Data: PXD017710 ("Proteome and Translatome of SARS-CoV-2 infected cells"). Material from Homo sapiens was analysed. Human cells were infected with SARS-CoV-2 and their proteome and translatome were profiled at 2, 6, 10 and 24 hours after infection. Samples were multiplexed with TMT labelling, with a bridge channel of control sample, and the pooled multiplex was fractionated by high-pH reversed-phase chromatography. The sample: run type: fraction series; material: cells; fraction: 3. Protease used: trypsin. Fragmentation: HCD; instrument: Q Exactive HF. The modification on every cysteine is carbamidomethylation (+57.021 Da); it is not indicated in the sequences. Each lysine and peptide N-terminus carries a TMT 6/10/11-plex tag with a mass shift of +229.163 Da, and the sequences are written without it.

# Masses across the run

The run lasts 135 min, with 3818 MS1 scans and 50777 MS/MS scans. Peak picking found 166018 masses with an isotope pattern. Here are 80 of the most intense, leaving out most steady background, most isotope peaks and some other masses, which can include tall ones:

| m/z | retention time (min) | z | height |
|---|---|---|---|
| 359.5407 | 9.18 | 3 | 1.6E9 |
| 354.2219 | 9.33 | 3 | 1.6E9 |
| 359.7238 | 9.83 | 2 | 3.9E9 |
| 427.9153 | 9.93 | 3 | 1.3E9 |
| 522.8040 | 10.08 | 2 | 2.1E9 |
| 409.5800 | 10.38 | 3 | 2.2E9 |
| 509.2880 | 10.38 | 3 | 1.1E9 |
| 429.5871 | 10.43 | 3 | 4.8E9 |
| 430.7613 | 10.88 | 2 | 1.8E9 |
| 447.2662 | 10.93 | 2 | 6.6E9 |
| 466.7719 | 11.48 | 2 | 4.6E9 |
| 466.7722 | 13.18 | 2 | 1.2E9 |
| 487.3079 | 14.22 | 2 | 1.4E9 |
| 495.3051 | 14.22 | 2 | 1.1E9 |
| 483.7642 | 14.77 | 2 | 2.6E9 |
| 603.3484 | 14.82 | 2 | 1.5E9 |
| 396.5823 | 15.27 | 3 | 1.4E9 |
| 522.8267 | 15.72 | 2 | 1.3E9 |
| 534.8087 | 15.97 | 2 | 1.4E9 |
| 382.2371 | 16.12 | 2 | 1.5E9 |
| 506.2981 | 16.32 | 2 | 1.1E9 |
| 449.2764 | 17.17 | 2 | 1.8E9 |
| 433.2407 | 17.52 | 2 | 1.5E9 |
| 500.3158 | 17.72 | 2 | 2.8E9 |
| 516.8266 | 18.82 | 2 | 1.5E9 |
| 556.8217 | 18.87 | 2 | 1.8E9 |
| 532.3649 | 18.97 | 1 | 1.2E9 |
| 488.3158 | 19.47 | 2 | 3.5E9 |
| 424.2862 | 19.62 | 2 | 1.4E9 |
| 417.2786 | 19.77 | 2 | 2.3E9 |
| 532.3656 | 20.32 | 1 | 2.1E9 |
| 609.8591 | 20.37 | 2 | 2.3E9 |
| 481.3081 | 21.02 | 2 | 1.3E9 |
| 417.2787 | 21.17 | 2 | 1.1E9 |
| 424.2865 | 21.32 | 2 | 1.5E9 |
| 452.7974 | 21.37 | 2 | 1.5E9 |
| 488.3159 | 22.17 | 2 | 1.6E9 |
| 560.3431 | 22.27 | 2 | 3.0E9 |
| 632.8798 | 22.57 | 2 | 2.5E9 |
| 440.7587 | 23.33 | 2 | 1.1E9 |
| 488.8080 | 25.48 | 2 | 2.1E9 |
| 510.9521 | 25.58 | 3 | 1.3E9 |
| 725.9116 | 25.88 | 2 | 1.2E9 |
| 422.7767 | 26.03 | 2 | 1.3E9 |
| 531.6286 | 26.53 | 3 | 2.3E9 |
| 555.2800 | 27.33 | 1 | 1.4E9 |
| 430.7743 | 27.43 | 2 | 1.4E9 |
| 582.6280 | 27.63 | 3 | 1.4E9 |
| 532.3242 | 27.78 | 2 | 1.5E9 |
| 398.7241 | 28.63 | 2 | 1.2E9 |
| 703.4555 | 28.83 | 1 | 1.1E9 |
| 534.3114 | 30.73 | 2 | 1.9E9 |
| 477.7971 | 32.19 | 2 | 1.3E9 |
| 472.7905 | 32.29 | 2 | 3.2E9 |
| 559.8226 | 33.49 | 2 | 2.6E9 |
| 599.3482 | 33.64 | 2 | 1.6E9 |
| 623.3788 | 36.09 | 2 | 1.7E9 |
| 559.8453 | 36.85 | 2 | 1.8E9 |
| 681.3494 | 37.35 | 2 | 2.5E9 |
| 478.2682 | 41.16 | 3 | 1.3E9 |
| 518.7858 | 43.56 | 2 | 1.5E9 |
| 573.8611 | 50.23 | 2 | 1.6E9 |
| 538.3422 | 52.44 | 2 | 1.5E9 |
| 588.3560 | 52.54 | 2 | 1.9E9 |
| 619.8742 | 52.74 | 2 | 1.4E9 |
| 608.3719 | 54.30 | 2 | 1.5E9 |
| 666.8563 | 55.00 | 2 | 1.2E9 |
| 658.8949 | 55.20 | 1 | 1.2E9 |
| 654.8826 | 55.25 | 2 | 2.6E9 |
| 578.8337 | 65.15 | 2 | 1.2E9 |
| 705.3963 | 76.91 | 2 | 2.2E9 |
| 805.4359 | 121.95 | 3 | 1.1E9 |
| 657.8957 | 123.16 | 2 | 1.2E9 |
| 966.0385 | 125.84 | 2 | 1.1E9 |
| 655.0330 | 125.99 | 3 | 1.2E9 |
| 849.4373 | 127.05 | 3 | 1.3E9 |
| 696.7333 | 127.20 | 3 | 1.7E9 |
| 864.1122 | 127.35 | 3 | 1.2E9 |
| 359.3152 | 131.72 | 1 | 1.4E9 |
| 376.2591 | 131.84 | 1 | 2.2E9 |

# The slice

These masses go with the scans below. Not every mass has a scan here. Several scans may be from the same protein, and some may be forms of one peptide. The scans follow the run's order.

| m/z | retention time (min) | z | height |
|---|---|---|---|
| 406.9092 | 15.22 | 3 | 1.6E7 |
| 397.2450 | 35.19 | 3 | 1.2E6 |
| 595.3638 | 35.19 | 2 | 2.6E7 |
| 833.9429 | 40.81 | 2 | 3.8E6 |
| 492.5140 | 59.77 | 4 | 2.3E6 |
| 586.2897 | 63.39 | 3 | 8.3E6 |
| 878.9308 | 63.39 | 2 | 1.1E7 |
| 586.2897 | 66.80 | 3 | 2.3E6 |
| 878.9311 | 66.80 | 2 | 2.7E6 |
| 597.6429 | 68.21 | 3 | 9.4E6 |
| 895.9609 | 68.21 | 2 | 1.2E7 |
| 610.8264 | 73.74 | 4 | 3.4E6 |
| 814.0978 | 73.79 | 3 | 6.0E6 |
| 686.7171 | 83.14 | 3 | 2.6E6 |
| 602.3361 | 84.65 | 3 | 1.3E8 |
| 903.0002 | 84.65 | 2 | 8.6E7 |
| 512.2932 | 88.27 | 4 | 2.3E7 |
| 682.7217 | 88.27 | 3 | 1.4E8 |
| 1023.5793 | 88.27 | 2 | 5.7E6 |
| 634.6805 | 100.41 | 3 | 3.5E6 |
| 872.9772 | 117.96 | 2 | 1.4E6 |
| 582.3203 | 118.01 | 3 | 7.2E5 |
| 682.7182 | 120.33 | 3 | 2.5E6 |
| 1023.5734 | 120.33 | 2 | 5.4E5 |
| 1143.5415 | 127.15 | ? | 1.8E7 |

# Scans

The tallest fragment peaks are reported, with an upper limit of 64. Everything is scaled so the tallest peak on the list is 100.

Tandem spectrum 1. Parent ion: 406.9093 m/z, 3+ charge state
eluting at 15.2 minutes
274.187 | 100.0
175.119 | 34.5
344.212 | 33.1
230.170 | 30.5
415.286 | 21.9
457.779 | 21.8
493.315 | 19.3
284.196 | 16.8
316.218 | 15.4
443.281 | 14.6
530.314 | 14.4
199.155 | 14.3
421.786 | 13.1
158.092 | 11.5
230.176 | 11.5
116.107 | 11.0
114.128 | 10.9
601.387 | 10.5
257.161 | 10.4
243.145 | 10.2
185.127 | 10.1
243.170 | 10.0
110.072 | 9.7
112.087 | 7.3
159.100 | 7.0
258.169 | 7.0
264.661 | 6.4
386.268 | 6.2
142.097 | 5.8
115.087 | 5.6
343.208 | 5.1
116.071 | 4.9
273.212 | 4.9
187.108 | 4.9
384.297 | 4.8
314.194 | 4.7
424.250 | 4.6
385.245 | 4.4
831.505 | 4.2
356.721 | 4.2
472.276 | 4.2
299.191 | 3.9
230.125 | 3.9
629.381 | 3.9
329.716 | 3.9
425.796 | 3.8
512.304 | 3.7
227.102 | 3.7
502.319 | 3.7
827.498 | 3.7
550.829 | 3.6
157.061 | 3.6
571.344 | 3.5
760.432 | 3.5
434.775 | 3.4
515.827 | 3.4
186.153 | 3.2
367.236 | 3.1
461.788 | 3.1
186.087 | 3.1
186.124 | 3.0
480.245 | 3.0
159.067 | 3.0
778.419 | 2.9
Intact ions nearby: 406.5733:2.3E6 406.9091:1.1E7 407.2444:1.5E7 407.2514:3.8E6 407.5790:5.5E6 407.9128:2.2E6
Leading candidate: none found

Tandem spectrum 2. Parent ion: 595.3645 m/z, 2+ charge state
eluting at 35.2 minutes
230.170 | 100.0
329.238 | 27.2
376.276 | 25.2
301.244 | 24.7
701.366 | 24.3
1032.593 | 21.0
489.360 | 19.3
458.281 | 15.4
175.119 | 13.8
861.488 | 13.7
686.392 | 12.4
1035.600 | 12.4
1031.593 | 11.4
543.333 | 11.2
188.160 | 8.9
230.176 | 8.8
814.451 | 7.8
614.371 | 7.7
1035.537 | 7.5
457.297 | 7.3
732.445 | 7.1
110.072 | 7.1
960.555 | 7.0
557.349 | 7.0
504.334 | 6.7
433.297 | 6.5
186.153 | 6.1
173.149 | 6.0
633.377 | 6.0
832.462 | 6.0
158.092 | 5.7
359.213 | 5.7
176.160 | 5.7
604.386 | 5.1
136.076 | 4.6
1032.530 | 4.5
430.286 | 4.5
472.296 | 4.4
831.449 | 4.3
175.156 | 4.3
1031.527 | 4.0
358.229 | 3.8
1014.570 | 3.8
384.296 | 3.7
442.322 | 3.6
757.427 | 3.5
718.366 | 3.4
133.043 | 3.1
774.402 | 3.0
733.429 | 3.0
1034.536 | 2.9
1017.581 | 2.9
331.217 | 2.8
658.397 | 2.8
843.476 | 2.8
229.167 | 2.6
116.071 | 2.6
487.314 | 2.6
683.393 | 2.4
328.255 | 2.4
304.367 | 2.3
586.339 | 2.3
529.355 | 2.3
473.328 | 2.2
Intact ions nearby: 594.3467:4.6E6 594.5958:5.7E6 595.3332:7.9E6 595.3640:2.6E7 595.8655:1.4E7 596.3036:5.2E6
Leading candidate: VEVEAGK
Confidence in the match: 0.99
Protein: Metal transporter CNNM4 (CNNM4, Q6P4Q7) (or a close relative)
Identified fragments:
mz,ion
230.170,cleaved tag
329.238,b1+
376.276,y1+
301.244,a1+
458.281,b2+
861.488,y6+
686.392,b4+
814.451,b6+
732.445,y5+
557.349,b3+
504.334,y3+
433.297,y2+
633.377,y4+
430.286,a2+
757.427,b5+
658.397,a4+
843.476,y6-H2O+
529.355,a3+

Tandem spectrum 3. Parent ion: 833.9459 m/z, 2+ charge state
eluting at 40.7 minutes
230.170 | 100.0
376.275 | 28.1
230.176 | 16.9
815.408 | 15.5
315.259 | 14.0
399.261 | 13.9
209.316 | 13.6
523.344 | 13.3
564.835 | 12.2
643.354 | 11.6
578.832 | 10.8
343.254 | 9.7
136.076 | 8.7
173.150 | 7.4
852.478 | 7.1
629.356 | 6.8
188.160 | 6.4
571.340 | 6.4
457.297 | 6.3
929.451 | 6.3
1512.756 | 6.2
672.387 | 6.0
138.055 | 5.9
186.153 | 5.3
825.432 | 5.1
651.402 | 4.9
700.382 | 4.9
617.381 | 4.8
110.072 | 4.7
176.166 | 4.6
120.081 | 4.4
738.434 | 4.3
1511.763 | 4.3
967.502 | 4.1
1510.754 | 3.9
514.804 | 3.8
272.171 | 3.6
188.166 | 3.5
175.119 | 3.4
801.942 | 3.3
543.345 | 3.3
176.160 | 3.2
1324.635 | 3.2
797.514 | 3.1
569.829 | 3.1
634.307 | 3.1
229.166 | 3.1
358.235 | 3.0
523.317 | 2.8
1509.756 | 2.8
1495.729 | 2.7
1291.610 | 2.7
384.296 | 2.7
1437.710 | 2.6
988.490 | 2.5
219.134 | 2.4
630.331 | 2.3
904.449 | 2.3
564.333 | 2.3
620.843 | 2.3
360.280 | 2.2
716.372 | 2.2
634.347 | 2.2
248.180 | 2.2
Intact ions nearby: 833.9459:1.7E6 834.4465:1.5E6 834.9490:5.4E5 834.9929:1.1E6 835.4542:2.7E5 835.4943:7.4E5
Leading candidate: INNEDNSQFK
Confidence in the match: 0.99
Protein: Serine/threonine-protein kinase tousled-like 1 (TLK1, Q9UKI8)
Identified fragments:
mz,ion
230.170,cleaved tag
376.275,y1+
815.408,b5+
315.259,a1+
523.344,y2+
343.254,b1+
852.478,y5+
571.340,b3+
457.297,b2+
929.451,b6+
672.387,a4+
825.432,precursor-NH3++
651.402,y3+
700.382,b4+
120.081,imm(F)
738.434,y4+
967.502,y6+
543.345,a3+
1324.635,y9+
1291.610,b9+

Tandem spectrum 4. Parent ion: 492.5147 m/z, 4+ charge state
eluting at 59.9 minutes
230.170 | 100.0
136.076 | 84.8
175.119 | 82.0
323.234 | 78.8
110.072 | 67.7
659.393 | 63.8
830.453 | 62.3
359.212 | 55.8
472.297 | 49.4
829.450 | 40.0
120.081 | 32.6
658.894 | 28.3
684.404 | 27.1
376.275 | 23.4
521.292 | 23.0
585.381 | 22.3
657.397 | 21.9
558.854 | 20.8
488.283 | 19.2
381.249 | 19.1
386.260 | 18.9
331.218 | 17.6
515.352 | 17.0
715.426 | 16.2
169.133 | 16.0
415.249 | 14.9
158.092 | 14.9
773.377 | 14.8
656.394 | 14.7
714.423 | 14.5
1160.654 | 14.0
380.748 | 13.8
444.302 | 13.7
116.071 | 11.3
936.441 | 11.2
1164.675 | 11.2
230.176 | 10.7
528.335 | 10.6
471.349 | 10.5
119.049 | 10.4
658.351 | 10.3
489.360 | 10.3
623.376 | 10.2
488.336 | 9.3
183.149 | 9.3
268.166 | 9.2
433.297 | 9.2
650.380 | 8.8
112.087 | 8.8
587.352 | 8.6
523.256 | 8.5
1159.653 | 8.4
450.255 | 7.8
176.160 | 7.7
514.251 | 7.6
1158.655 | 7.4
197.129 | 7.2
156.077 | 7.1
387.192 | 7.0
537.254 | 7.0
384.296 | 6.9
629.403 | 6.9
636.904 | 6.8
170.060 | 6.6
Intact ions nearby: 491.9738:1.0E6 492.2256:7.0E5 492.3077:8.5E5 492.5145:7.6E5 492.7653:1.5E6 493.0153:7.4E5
Leading candidate: YGAHN[+0.9840]YHPLPVALER
Confidence in the match: 0.99
Protein: Ornithine aminotransferase, mitochondrial (OAT, P04181)
Identified fragments:
mz,ion
230.170,cleaved tag
136.076,imm(Y)
175.119,y1+
110.072,imm(H)
684.404,y6+
521.292,b3+
488.283,y4+
381.249,int LPVA
158.092,y1-NH3+
773.377,b5+
936.441,b6+
658.351,b4+
268.166,int PVA
112.087,imm(R-NH3)
587.352,y5+
450.255,b2+
387.192,b5++
537.254,b7++

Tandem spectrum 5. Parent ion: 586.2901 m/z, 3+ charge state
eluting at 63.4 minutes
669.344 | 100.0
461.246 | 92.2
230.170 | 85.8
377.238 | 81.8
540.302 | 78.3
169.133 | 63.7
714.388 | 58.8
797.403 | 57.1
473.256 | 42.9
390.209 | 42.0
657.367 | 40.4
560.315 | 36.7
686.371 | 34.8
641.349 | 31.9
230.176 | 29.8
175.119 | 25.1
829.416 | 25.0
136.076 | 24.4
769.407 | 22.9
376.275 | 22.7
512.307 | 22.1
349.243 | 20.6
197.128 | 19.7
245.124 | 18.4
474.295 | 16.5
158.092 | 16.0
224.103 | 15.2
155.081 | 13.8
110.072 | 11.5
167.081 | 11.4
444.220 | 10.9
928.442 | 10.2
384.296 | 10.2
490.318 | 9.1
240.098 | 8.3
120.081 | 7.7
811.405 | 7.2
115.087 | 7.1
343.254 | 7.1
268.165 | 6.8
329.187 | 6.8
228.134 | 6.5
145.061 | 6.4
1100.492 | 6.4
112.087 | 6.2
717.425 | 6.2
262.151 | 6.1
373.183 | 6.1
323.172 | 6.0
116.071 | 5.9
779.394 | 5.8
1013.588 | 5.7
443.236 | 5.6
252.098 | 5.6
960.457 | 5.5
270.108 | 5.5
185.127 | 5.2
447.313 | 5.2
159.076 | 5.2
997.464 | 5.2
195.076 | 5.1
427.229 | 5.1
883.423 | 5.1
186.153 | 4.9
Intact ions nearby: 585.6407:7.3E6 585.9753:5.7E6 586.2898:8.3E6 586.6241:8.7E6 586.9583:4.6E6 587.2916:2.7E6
Leading candidate: FYEQMN[+0.9840]GPVAGASR
Confidence in the match: 0.99
Protein: Elongation factor 1-delta (EEF1D, P29692)
Identified fragments:
mz,ion
669.344,b3+
461.246,y5+
230.170,cleaved tag
377.238,b1+
540.302,b2+
169.133,int PV-CO
714.388,y8+
797.403,b4+
390.209,y4+
657.367,y7+
560.315,y6+
641.349,a3+
175.119,y1+
829.416,y9+
136.076,imm(Y)
769.407,a4+
512.307,a2+
349.243,a1+
197.128,int PV
245.124,y2-NH3+
158.092,y1-NH3+
155.081,int GP
444.220,y5-NH3+
928.442,b5+
120.081,imm(F)
811.405,y9-H2O+
268.165,int PVA
329.187,y7++
228.134,int VAG
1100.492,b7+
112.087,imm(R-NH3)
262.151,y2+
373.183,y4-NH3+
779.394,b4-H2O+
443.236,y5-H2O+
960.457,y10+
270.108,int N[+0.9840]GP
159.076,int AS

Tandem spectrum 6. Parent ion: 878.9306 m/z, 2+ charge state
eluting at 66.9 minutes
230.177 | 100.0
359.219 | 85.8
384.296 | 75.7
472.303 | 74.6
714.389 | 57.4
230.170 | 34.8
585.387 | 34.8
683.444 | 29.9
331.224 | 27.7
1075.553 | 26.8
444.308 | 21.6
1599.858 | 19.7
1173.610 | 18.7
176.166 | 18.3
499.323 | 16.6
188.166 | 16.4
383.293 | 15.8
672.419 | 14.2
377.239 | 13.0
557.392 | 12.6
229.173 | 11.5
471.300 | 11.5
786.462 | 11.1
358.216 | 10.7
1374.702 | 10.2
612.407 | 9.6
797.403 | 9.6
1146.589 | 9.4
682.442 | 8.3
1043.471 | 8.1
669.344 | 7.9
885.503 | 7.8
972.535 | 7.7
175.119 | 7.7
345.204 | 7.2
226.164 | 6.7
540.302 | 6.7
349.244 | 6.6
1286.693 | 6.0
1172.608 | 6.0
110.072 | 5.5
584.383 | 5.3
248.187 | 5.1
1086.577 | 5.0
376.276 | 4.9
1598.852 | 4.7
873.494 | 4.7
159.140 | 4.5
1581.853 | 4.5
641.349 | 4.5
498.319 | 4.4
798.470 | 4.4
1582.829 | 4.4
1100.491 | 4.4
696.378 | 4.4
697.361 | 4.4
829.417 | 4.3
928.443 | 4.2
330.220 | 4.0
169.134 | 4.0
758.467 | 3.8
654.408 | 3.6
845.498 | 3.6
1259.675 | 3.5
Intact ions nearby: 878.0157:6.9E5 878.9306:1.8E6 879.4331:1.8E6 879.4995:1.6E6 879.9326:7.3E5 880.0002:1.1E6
The same neutral mass as scan 5, in a different charge state, but 3 min later. The peaks in common include scan 5's b2+, b3+, b4+, b5+, b7+, y1+, y8+ and y9+.
Leading candidate: FYEQMN[+0.9840]GPVAGASR
Confidence in the match: 0.90
Protein: Elongation factor 1-delta (EEF1D, P29692)
Identified fragments:
mz,ion
714.389,y8+
230.170,cleaved tag
377.239,b1+
797.403,b4+
1043.471,b6+
669.344,b3+
175.119,y1+
540.302,b2+
349.244,a1+
641.349,a3+
1100.491,b7+
696.378,y8-H2O+
697.361,y8-NH3+
829.417,y9+
928.443,b5+

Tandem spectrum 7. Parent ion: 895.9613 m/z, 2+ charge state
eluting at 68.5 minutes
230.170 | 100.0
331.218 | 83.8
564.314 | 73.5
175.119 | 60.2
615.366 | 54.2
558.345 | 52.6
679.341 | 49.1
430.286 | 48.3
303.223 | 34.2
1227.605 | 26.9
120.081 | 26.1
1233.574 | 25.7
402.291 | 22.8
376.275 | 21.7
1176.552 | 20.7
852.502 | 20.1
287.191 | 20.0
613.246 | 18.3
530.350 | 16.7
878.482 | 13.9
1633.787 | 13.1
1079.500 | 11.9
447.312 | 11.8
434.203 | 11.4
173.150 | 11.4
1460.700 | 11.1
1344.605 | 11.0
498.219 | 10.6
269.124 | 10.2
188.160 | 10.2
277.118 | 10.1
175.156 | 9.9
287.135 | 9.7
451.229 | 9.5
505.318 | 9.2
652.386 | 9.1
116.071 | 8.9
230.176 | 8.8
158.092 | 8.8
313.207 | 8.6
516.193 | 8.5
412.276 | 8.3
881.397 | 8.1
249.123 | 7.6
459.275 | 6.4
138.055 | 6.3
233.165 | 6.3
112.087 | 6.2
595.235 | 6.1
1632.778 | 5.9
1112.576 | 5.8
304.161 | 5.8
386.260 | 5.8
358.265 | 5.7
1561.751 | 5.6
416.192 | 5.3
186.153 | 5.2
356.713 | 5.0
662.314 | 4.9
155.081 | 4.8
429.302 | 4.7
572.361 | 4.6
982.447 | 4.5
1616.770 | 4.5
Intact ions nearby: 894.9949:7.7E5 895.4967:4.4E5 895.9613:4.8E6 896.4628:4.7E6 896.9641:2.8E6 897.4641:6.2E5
Leading candidate: TVQGPPTSDDIFER
Confidence in the match: 0.99
Protein: Ornithine aminotransferase, mitochondrial (OAT, P04181)
Identified fragments:
mz,ion
230.170,cleaved tag
331.218,b1+
564.314,y4+
175.119,y1+
615.366,b4+
558.345,b3+
679.341,y5+
430.286,b2+
303.223,a1+
1227.605,b10+
120.081,imm(F)
1233.574,y11+
402.291,a2+
1176.552,y10+
613.246,int PPTSDD
530.350,a3+
1079.500,y9+
434.203,y3-NH3+
1460.700,y13+
1344.605,y12-NH3+
498.219,int PPTSD
277.118,int FE
287.135,y2-NH3+
451.229,y3+
158.092,y1-NH3+
516.193,int PTSDD
412.276,b2-H2O+
881.397,y7+
249.123,int FE-CO
112.087,imm(R-NH3)
1112.576,b9+
304.161,y2+
662.314,y5-NH3+
155.081,int GP
982.447,y8+

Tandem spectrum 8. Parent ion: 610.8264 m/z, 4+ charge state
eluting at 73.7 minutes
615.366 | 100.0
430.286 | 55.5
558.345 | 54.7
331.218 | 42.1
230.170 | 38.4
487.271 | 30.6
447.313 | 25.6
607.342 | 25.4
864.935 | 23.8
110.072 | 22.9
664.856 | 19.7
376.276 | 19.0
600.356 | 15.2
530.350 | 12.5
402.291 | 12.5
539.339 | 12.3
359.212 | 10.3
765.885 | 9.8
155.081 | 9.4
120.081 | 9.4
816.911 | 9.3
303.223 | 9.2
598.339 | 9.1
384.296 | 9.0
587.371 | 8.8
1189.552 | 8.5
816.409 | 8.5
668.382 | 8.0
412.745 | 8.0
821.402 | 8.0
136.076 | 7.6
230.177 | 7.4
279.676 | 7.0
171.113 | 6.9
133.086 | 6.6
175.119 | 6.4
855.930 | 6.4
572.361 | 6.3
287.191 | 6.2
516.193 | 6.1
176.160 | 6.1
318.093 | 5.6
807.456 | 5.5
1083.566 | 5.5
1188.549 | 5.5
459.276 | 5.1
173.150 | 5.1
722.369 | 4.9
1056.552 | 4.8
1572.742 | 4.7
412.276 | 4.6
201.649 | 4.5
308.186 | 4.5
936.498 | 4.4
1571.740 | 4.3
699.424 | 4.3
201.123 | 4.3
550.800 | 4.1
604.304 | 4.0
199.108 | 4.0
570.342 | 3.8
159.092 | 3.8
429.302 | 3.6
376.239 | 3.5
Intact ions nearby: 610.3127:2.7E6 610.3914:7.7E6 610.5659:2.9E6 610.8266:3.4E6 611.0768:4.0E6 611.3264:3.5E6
Compared with scan 7, this peptide measures about 649.37 Da heavier. The peaks in common include that scan's b1+, b2+, b3+ and b4+.
Leading candidate: TVQGPPTSDDIFEREYK
Confidence in the match: 0.99
Protein: Ornithine aminotransferase, mitochondrial (OAT, P04181)
Identified fragments:
mz,ion
615.366,b4+
430.286,b2+
558.345,b3+
331.218,b1+
230.170,cleaved tag
607.342,y7++
864.935,y12++
664.856,y8++
376.276,y1+
530.350,a3+
402.291,a2+
539.339,y2+
765.885,y10++
155.081,int GP
120.081,imm(F)
816.911,y11++ iso1
303.223,a1+
598.339,b4-NH3+
587.371,a4+
816.409,y11++
668.382,y3+
412.745,y4++
136.076,imm(Y)
171.113,int PT-CO
855.930,y12-H2O++
516.193,int PTSDD
318.093,int SDD
807.456,y4-NH3+
1083.566,y6-NH3+
722.369,y9++
412.276,b2-H2O+
936.498,y5-NH3+
550.800,y6++
199.108,int PT
Looks chimeric with: EQIVVDLSHPGVSEDDQVSR/4 at m/z 610.31, with y1+ 175.119, b2+ 487.271, b3+ 600.356, y5+ 604.304, b4+ 699.424, y11+ 1188.549

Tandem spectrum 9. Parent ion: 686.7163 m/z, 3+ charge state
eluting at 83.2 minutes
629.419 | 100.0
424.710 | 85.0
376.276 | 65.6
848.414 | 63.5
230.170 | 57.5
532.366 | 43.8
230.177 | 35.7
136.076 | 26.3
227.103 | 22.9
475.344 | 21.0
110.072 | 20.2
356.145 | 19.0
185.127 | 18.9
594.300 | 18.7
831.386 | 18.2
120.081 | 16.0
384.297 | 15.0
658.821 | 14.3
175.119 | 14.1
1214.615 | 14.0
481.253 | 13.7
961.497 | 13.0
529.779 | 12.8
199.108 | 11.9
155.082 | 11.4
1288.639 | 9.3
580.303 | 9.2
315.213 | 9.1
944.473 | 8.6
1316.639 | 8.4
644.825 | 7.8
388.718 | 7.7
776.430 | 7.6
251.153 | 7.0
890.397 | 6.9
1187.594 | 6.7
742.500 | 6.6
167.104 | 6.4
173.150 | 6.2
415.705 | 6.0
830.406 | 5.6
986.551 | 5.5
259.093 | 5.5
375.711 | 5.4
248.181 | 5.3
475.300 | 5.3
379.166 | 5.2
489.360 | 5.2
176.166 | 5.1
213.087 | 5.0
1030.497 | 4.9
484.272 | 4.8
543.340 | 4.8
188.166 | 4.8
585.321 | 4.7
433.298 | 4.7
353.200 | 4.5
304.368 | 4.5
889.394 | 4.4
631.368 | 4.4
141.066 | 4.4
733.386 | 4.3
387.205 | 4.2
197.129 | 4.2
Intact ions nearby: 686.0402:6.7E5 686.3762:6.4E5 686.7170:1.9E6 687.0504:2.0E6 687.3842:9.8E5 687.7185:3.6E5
Leading candidate: RDTMDLPEELPGVK
Confidence in the match: 0.99
Protein: Methylmalonyl-CoA mutase, mitochondrial (MMUT, P22033)
Identified fragments:
mz,ion
629.419,y4+
424.710,b5++
376.276,y1+
848.414,b5+
230.170,cleaved tag
532.366,y3+
227.103,int PE
475.344,y2+
356.145,int PEE
594.300,b8++
831.386,b5-NH3+
658.821,b9++
481.253,b6++
961.497,b6+
529.779,b7++
199.108,int PE-CO
155.082,int PG
1288.639,a9+
315.213,y4++
944.473,b6-NH3+
1316.639,b9+
251.153,b2++
1187.594,b8+
742.500,y5+
415.705,b5-H2O++
830.406,b5-H2O+
259.093,int EE
484.272,b2-NH3+
585.321,b3-NH3+
733.386,b4+

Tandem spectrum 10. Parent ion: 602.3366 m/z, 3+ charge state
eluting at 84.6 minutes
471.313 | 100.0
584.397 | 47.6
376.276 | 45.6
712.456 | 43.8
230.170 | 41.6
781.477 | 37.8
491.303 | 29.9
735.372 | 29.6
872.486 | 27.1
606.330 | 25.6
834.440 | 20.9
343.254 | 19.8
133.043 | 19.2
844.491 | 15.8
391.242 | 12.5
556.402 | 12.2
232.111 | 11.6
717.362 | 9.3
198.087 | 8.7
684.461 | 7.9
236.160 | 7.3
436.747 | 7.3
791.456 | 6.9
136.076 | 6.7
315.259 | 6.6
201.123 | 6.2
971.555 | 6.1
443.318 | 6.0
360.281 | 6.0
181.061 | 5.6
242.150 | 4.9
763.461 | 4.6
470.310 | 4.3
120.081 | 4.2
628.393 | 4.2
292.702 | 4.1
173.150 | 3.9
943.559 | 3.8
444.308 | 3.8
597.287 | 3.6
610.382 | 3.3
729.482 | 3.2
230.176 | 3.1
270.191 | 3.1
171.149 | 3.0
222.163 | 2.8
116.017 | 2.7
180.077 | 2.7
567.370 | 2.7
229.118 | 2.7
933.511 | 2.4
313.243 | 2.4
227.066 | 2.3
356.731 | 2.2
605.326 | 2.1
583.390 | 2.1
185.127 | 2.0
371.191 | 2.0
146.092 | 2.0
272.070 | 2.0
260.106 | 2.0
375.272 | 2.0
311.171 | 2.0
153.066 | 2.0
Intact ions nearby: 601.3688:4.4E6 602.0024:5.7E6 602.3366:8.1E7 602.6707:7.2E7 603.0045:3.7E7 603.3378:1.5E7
Leading candidate: LQIQCVVEDDK
Confidence in the match: 0.99
Protein: Elongation factor 1-delta (EEF1D, P29692) (or a close relative)
Identified fragments:
mz,ion
471.313,b2+
584.397,b3+
376.276,y1+
712.456,b4+
230.170,cleaved tag
491.303,y2+
735.372,y4+
872.486,b5+
606.330,y3+
834.440,y5+
343.254,b1+
133.043,imm(C(cam))
844.491,a5+
556.402,a3+
232.111,int CV-CO
717.362,y4-H2O+
684.461,a4+
315.259,a1+
201.123,int VE-CO
971.555,b6+
443.318,a2+
242.150,int QI
943.559,a6+
567.370,b3-NH3+
229.118,int VE
933.511,y6+
260.106,int CV

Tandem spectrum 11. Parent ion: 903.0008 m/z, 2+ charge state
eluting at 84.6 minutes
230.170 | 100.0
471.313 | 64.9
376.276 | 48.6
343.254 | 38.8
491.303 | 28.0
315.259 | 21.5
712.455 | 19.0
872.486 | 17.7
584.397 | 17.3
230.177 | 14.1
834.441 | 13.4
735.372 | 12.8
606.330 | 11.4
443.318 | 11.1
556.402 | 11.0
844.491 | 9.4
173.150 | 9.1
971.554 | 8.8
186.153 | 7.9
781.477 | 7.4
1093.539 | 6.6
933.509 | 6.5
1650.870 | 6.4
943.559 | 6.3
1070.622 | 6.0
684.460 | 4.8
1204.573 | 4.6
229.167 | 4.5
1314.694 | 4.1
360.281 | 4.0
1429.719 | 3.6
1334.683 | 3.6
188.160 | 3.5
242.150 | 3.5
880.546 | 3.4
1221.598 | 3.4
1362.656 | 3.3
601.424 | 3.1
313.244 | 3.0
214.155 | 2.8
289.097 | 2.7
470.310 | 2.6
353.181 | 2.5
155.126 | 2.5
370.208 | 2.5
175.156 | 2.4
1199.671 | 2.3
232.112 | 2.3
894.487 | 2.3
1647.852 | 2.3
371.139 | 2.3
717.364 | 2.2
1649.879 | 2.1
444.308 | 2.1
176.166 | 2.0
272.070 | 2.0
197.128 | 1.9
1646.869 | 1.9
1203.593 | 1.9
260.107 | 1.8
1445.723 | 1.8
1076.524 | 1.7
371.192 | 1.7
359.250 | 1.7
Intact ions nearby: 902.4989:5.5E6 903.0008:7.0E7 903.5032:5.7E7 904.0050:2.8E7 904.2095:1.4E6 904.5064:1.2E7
The same neutral mass as scan 10, at another charge and at about the same time. Recurring here: that scan's b5+, b6+, y1+, y2+, y3+, y4+, y5+ and y6+.
Leading candidate: LQIQCVVEDDK
Confidence in the match: 0.99
Protein: Elongation factor 1-delta (EEF1D, P29692) (or a close relative)
Identified fragments:
mz,ion
230.170,cleaved tag
471.313,b2+
376.276,y1+
343.254,b1+
491.303,y2+
315.259,a1+
712.455,b4+
872.486,b5+
584.397,b3+
834.441,y5+
735.372,y4+
606.330,y3+
443.318,a2+
556.402,a3+
844.491,a5+
971.554,b6+
1093.539,y7+
933.509,y6+
943.559,a6+
1070.622,b7+
684.460,a4+
1204.573,y8-NH3+
1314.694,b9+
1429.719,b10+
1334.683,y9+
242.150,int QI
1221.598,y8+
214.155,int QI-CO
289.097,int QC
370.208,int QIQ
1199.671,b8+
232.112,int CV-CO
894.487,precursor-NH3++
717.364,y4-H2O+
1203.593,y8-H2O+
260.107,int CV
1445.723,y10-NH3+
359.250,y1-NH3+

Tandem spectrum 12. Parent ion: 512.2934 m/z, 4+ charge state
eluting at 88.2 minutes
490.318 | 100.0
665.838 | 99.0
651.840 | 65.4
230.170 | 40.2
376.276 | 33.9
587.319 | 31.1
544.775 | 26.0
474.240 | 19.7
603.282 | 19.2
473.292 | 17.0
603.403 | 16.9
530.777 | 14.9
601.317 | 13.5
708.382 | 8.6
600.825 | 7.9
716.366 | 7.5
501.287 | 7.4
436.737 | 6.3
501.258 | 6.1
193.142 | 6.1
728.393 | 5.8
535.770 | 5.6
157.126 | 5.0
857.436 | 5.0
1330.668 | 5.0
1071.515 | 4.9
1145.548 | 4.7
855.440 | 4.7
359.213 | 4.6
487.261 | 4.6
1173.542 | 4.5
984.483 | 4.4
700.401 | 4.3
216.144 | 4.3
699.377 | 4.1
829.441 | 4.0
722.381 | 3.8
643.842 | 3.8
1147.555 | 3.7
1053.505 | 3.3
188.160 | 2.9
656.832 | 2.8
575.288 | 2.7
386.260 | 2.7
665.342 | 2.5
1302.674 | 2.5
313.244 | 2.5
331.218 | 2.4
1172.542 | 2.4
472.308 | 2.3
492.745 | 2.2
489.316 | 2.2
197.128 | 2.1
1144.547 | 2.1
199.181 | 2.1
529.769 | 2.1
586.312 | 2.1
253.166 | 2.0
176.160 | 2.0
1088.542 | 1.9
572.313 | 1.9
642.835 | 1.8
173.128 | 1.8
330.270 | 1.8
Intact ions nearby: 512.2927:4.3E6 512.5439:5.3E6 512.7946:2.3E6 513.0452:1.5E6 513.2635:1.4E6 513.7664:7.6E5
Leading candidate: EDELRESIEIINK
Confidence in the match: 0.99
Protein: Ornithine aminotransferase, mitochondrial (OAT, P04181)
Identified fragments:
mz,ion
490.318,y2+
665.838,b9++
230.170,cleaved tag
376.276,y1+
544.775,b7++
474.240,b2+
603.282,b3+
473.292,y2-NH3+
603.403,y3+
601.317,b8++
716.366,b4+
436.737,b5++
501.258,b6++
535.770,b7-H2O++
1330.668,b9+
1071.515,b7-NH3+
855.440,b5-NH3+
359.213,b1+
984.483,b6-NH3+
722.381,b10++
656.832,b9-H2O++
575.288,a3+
1302.674,a9+
331.218,a1+
472.308,y2-H2O+
492.745,b6-NH3++
1088.542,b7+

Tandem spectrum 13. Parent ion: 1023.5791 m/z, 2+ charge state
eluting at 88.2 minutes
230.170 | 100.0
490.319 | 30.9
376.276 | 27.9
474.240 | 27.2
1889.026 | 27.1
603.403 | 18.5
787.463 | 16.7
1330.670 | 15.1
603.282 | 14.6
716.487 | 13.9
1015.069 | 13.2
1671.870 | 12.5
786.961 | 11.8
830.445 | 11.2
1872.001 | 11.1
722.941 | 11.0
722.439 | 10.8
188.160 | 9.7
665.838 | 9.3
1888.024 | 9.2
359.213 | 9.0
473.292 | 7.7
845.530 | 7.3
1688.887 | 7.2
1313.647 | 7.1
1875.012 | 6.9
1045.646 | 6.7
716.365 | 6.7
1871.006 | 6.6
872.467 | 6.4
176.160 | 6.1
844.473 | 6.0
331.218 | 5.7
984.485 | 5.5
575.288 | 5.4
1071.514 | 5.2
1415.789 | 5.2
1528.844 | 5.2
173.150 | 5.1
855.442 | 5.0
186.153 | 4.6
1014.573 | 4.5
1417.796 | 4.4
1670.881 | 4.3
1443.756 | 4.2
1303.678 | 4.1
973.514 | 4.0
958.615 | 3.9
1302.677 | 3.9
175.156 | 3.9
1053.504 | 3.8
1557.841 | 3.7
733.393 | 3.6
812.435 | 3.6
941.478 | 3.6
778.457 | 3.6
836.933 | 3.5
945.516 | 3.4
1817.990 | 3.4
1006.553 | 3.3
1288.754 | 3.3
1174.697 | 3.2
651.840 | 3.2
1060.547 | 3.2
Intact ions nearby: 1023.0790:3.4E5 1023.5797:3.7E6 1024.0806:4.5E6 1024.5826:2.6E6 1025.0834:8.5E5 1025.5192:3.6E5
The same neutral mass as scan 12, at another charge and at about the same time. Shared peaks include scan 12's b2+, b3+, b4+, b9+, b9++, y1+, y2+ and y3+.
Leading candidate: EDELRESIEIINK
Confidence in the match: 0.99
Protein: Ornithine aminotransferase, mitochondrial (OAT, P04181)
Identified fragments:
mz,ion
230.170,cleaved tag
490.319,y2+
376.276,y1+
474.240,b2+
603.403,y3+
787.463,y11++ iso1
1330.670,b9+
603.282,b3+
716.487,y4+
1015.069,precursor-NH3++
786.961,y11++
722.941,y10++ iso1
722.439,y10++
665.838,b9++
359.213,b1+
473.292,y2-NH3+
845.530,y5+
1313.647,b9-NH3+
1045.646,y7+
716.365,b4+
872.467,b5+
844.473,y12++
331.218,a1+
984.485,b6-NH3+
575.288,a3+
1071.514,b7-NH3+
855.442,b5-NH3+
1014.573,precursor-H2O++
1670.881,b12+
1443.756,b10+
1303.678,a9+ iso1
958.615,y6+
1302.677,a9+
1174.697,y8+

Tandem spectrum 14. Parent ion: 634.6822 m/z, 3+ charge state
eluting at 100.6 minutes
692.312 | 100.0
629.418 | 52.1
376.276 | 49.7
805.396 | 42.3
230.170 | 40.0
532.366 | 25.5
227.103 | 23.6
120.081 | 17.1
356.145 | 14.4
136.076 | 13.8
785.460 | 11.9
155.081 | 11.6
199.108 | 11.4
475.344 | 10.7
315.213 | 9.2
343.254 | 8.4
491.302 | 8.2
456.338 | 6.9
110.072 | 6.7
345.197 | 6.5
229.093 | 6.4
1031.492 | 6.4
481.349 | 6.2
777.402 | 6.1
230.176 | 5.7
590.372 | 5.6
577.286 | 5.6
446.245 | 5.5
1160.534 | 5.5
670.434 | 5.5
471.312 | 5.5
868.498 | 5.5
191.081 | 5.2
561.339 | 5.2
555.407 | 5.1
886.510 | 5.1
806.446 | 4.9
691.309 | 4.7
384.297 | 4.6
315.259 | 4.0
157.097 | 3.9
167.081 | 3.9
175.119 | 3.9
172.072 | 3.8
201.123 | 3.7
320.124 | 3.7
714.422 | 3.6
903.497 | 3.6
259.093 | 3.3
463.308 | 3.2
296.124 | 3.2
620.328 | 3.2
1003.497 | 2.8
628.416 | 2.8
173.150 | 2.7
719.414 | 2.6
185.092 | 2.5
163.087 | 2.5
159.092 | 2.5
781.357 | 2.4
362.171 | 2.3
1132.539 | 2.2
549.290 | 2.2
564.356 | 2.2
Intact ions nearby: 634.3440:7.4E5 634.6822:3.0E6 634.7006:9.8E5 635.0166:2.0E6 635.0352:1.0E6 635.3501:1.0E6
Against scan 9, this peptide measures about 156.10 Da lighter. Recurring here: scan 9's y1+, y2+, y3+, y4+ and y4++. Shifted by that mass: scan 9's b4+ to 577.286 (b3+ here), b5+ to 692.312 (b4+ here), b6+ to 805.396 (b5+ here), b8+ to 1031.492 (b7+ here), b9+ to 1160.534 (b8+ here).
Leading candidate: DTMDLPEELPGVK
Confidence in the match: 0.99
Protein: Methylmalonyl-CoA mutase, mitochondrial (MMUT, P22033)
Identified fragments:
mz,ion
692.312,b4+
629.418,y4+
376.276,y1+
805.396,b5+
230.170,cleaved tag
532.366,y3+
227.103,int PE
356.145,int PEE
155.081,int PG
199.108,int PE-CO
475.344,y2+
315.213,y4++
345.197,b1+
1031.492,b7+
777.402,a5+
577.286,b3+
446.245,b2+
1160.534,b8+
157.097,int GV
259.093,int EE
1003.497,a7+
1132.539,a8+
549.290,a3+

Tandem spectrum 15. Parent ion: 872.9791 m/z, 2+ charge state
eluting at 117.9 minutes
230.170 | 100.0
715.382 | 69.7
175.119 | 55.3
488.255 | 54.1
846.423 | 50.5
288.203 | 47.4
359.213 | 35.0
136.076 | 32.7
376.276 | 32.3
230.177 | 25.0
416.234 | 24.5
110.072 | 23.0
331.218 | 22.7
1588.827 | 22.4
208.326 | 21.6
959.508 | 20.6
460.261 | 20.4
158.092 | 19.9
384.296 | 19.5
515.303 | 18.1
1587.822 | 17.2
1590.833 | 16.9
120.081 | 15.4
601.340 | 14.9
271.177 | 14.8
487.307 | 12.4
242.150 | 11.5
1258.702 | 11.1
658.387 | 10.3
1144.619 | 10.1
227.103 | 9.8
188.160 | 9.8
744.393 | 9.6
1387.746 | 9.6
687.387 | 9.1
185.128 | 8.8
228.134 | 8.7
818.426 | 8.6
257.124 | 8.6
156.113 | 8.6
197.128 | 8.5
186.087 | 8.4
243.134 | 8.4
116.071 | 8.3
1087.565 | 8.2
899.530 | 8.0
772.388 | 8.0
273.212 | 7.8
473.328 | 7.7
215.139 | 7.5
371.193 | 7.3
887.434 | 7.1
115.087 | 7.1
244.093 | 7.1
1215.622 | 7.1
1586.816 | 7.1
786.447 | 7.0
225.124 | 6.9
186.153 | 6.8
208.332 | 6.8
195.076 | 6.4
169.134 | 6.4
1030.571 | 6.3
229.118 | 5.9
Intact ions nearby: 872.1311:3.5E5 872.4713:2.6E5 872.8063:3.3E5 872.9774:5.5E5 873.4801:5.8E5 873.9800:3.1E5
Leading candidate: EELNMIQGALELR
Confidence in the match: 0.99
Protein: Metal transporter CNNM4 (CNNM4, Q6P4Q7)
Identified fragments:
mz,ion
230.170,cleaved tag
715.382,b4+
175.119,y1+
488.255,b2+
846.423,b5+
288.203,y2+
359.213,b1+
331.218,a1+
959.508,b6+
460.261,a2+
158.092,y1-NH3+
601.340,b3+
271.177,y2-NH3+
242.150,int IQ
658.387,y6+
1144.619,y10+
687.387,a4+
185.128,int AL
228.134,int LN
818.426,a5+
257.124,int QGA
186.087,int QG
243.134,int EL
1087.565,b7+
899.530,y8+
215.139,int EL-CO
371.193,int GALE
1215.622,b9+
786.447,y7+
225.124,int EL-H2O
1030.571,y9+

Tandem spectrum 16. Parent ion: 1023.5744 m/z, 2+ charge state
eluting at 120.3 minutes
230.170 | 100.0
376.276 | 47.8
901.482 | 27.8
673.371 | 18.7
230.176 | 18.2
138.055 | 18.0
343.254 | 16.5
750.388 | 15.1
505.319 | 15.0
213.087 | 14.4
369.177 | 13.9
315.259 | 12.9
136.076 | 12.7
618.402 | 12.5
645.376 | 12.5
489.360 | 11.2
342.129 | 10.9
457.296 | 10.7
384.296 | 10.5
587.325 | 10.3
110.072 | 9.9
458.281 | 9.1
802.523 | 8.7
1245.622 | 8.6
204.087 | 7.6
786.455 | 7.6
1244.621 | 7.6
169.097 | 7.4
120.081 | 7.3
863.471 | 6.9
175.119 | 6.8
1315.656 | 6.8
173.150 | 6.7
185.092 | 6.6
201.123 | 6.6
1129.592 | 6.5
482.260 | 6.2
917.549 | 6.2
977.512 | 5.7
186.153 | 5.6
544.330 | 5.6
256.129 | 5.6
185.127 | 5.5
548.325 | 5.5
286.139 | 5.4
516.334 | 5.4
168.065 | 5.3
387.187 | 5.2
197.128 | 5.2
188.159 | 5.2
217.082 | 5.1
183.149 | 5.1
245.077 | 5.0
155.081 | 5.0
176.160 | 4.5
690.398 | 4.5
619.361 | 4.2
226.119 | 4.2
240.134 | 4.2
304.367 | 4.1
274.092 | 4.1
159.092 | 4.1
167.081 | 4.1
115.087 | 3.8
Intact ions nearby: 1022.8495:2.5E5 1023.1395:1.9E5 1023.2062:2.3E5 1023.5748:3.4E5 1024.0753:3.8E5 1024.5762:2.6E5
Leading candidate: LNSELDLDDAILEK
Confidence in the match: 0.99
Protein: Required for meiotic nuclear division protein 1 homolog (RMND1, Q9NWS8)
Identified fragments:
mz,ion
230.170,cleaved tag
376.276,y1+
901.482,b6+
673.371,b4+
343.254,b1+
505.319,y2+
315.259,a1+
618.402,y3+
645.376,a4+
457.296,b2+
802.523,y5+
1245.622,b9+ iso1
786.455,b5+
1244.621,b9+
1315.656,b10+
1129.592,b8+
917.549,y6+
544.330,b3+
516.334,a3+

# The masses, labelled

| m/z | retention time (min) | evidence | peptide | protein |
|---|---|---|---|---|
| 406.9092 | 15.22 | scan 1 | not assigned | - |
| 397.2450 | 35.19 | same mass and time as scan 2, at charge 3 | VEVEAGK | CNNM4 (or a close relative) |
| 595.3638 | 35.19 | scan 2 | VEVEAGK | CNNM4 (or a close relative) |
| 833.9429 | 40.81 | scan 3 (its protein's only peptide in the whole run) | INNEDNSQFK | TLK1 (rests on one peptide) |
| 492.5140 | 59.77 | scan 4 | YGAHN[+0.9840]YHPLPVALER | OAT |
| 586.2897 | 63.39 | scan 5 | FYEQMN[+0.9840]GPVAGASR | EEF1D |
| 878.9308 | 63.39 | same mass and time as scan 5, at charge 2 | FYEQMN[+0.9840]GPVAGASR | EEF1D |
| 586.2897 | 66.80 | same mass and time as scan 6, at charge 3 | FYEQMN[+0.9840]GPVAGASR | EEF1D |
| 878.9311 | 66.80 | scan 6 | FYEQMN[+0.9840]GPVAGASR | EEF1D |
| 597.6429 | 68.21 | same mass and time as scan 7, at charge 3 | TVQGPPTSDDIFER | OAT |
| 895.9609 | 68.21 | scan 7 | TVQGPPTSDDIFER | OAT |
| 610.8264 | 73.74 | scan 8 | TVQGPPTSDDIFEREYK | OAT |
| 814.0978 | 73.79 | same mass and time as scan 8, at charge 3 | TVQGPPTSDDIFEREYK | OAT |
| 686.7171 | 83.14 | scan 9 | RDTMDLPEELPGVK | MMUT |
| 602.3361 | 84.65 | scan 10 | LQIQCVVEDDK | EEF1D (or a close relative) |
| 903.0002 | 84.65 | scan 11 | LQIQCVVEDDK | EEF1D (or a close relative) |
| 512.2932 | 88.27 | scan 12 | EDELRESIEIINK | OAT |
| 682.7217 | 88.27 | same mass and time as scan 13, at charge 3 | EDELRESIEIINK | OAT |
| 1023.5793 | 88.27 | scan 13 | EDELRESIEIINK | OAT |
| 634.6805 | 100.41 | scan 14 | DTMDLPEELPGVK | MMUT |
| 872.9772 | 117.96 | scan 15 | EELNMIQGALELR | CNNM4 |
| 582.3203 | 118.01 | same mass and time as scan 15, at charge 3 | EELNMIQGALELR | CNNM4 |
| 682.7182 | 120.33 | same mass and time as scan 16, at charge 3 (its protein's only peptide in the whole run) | LNSELDLDDAILEK | RMND1 (rests on one peptide) |
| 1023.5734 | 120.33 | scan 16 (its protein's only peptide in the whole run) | LNSELDLDDAILEK | RMND1 (rests on one peptide) |
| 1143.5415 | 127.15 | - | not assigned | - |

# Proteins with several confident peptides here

- Scans 2 and 15: 2 peptides of Metal transporter CNNM4 (CNNM4, Q6P4Q7). These scans cover residues 357-369 and 620-626 of its 775 residues. 1 of the peptides could also come from a close relative.
- Scans 4, 7, 8, 12 and 13: 4 peptides of Ornithine aminotransferase, mitochondrial (OAT, P04181). These scans cover residues 33-64 and 422-434 of its 439 residues.
- Scans 5, 6, 10 and 11: 2 peptides of Elongation factor 1-delta (EEF1D, P29692). These scans cover residues 25-38 and 243-253 of its 281 residues. 1 of the peptides could also come from a close relative.
- Scans 9 and 14: 2 peptides of Methylmalonyl-CoA mutase, mitochondrial (MMUT, P22033). These scans cover residues 76-89 of its 750 residues.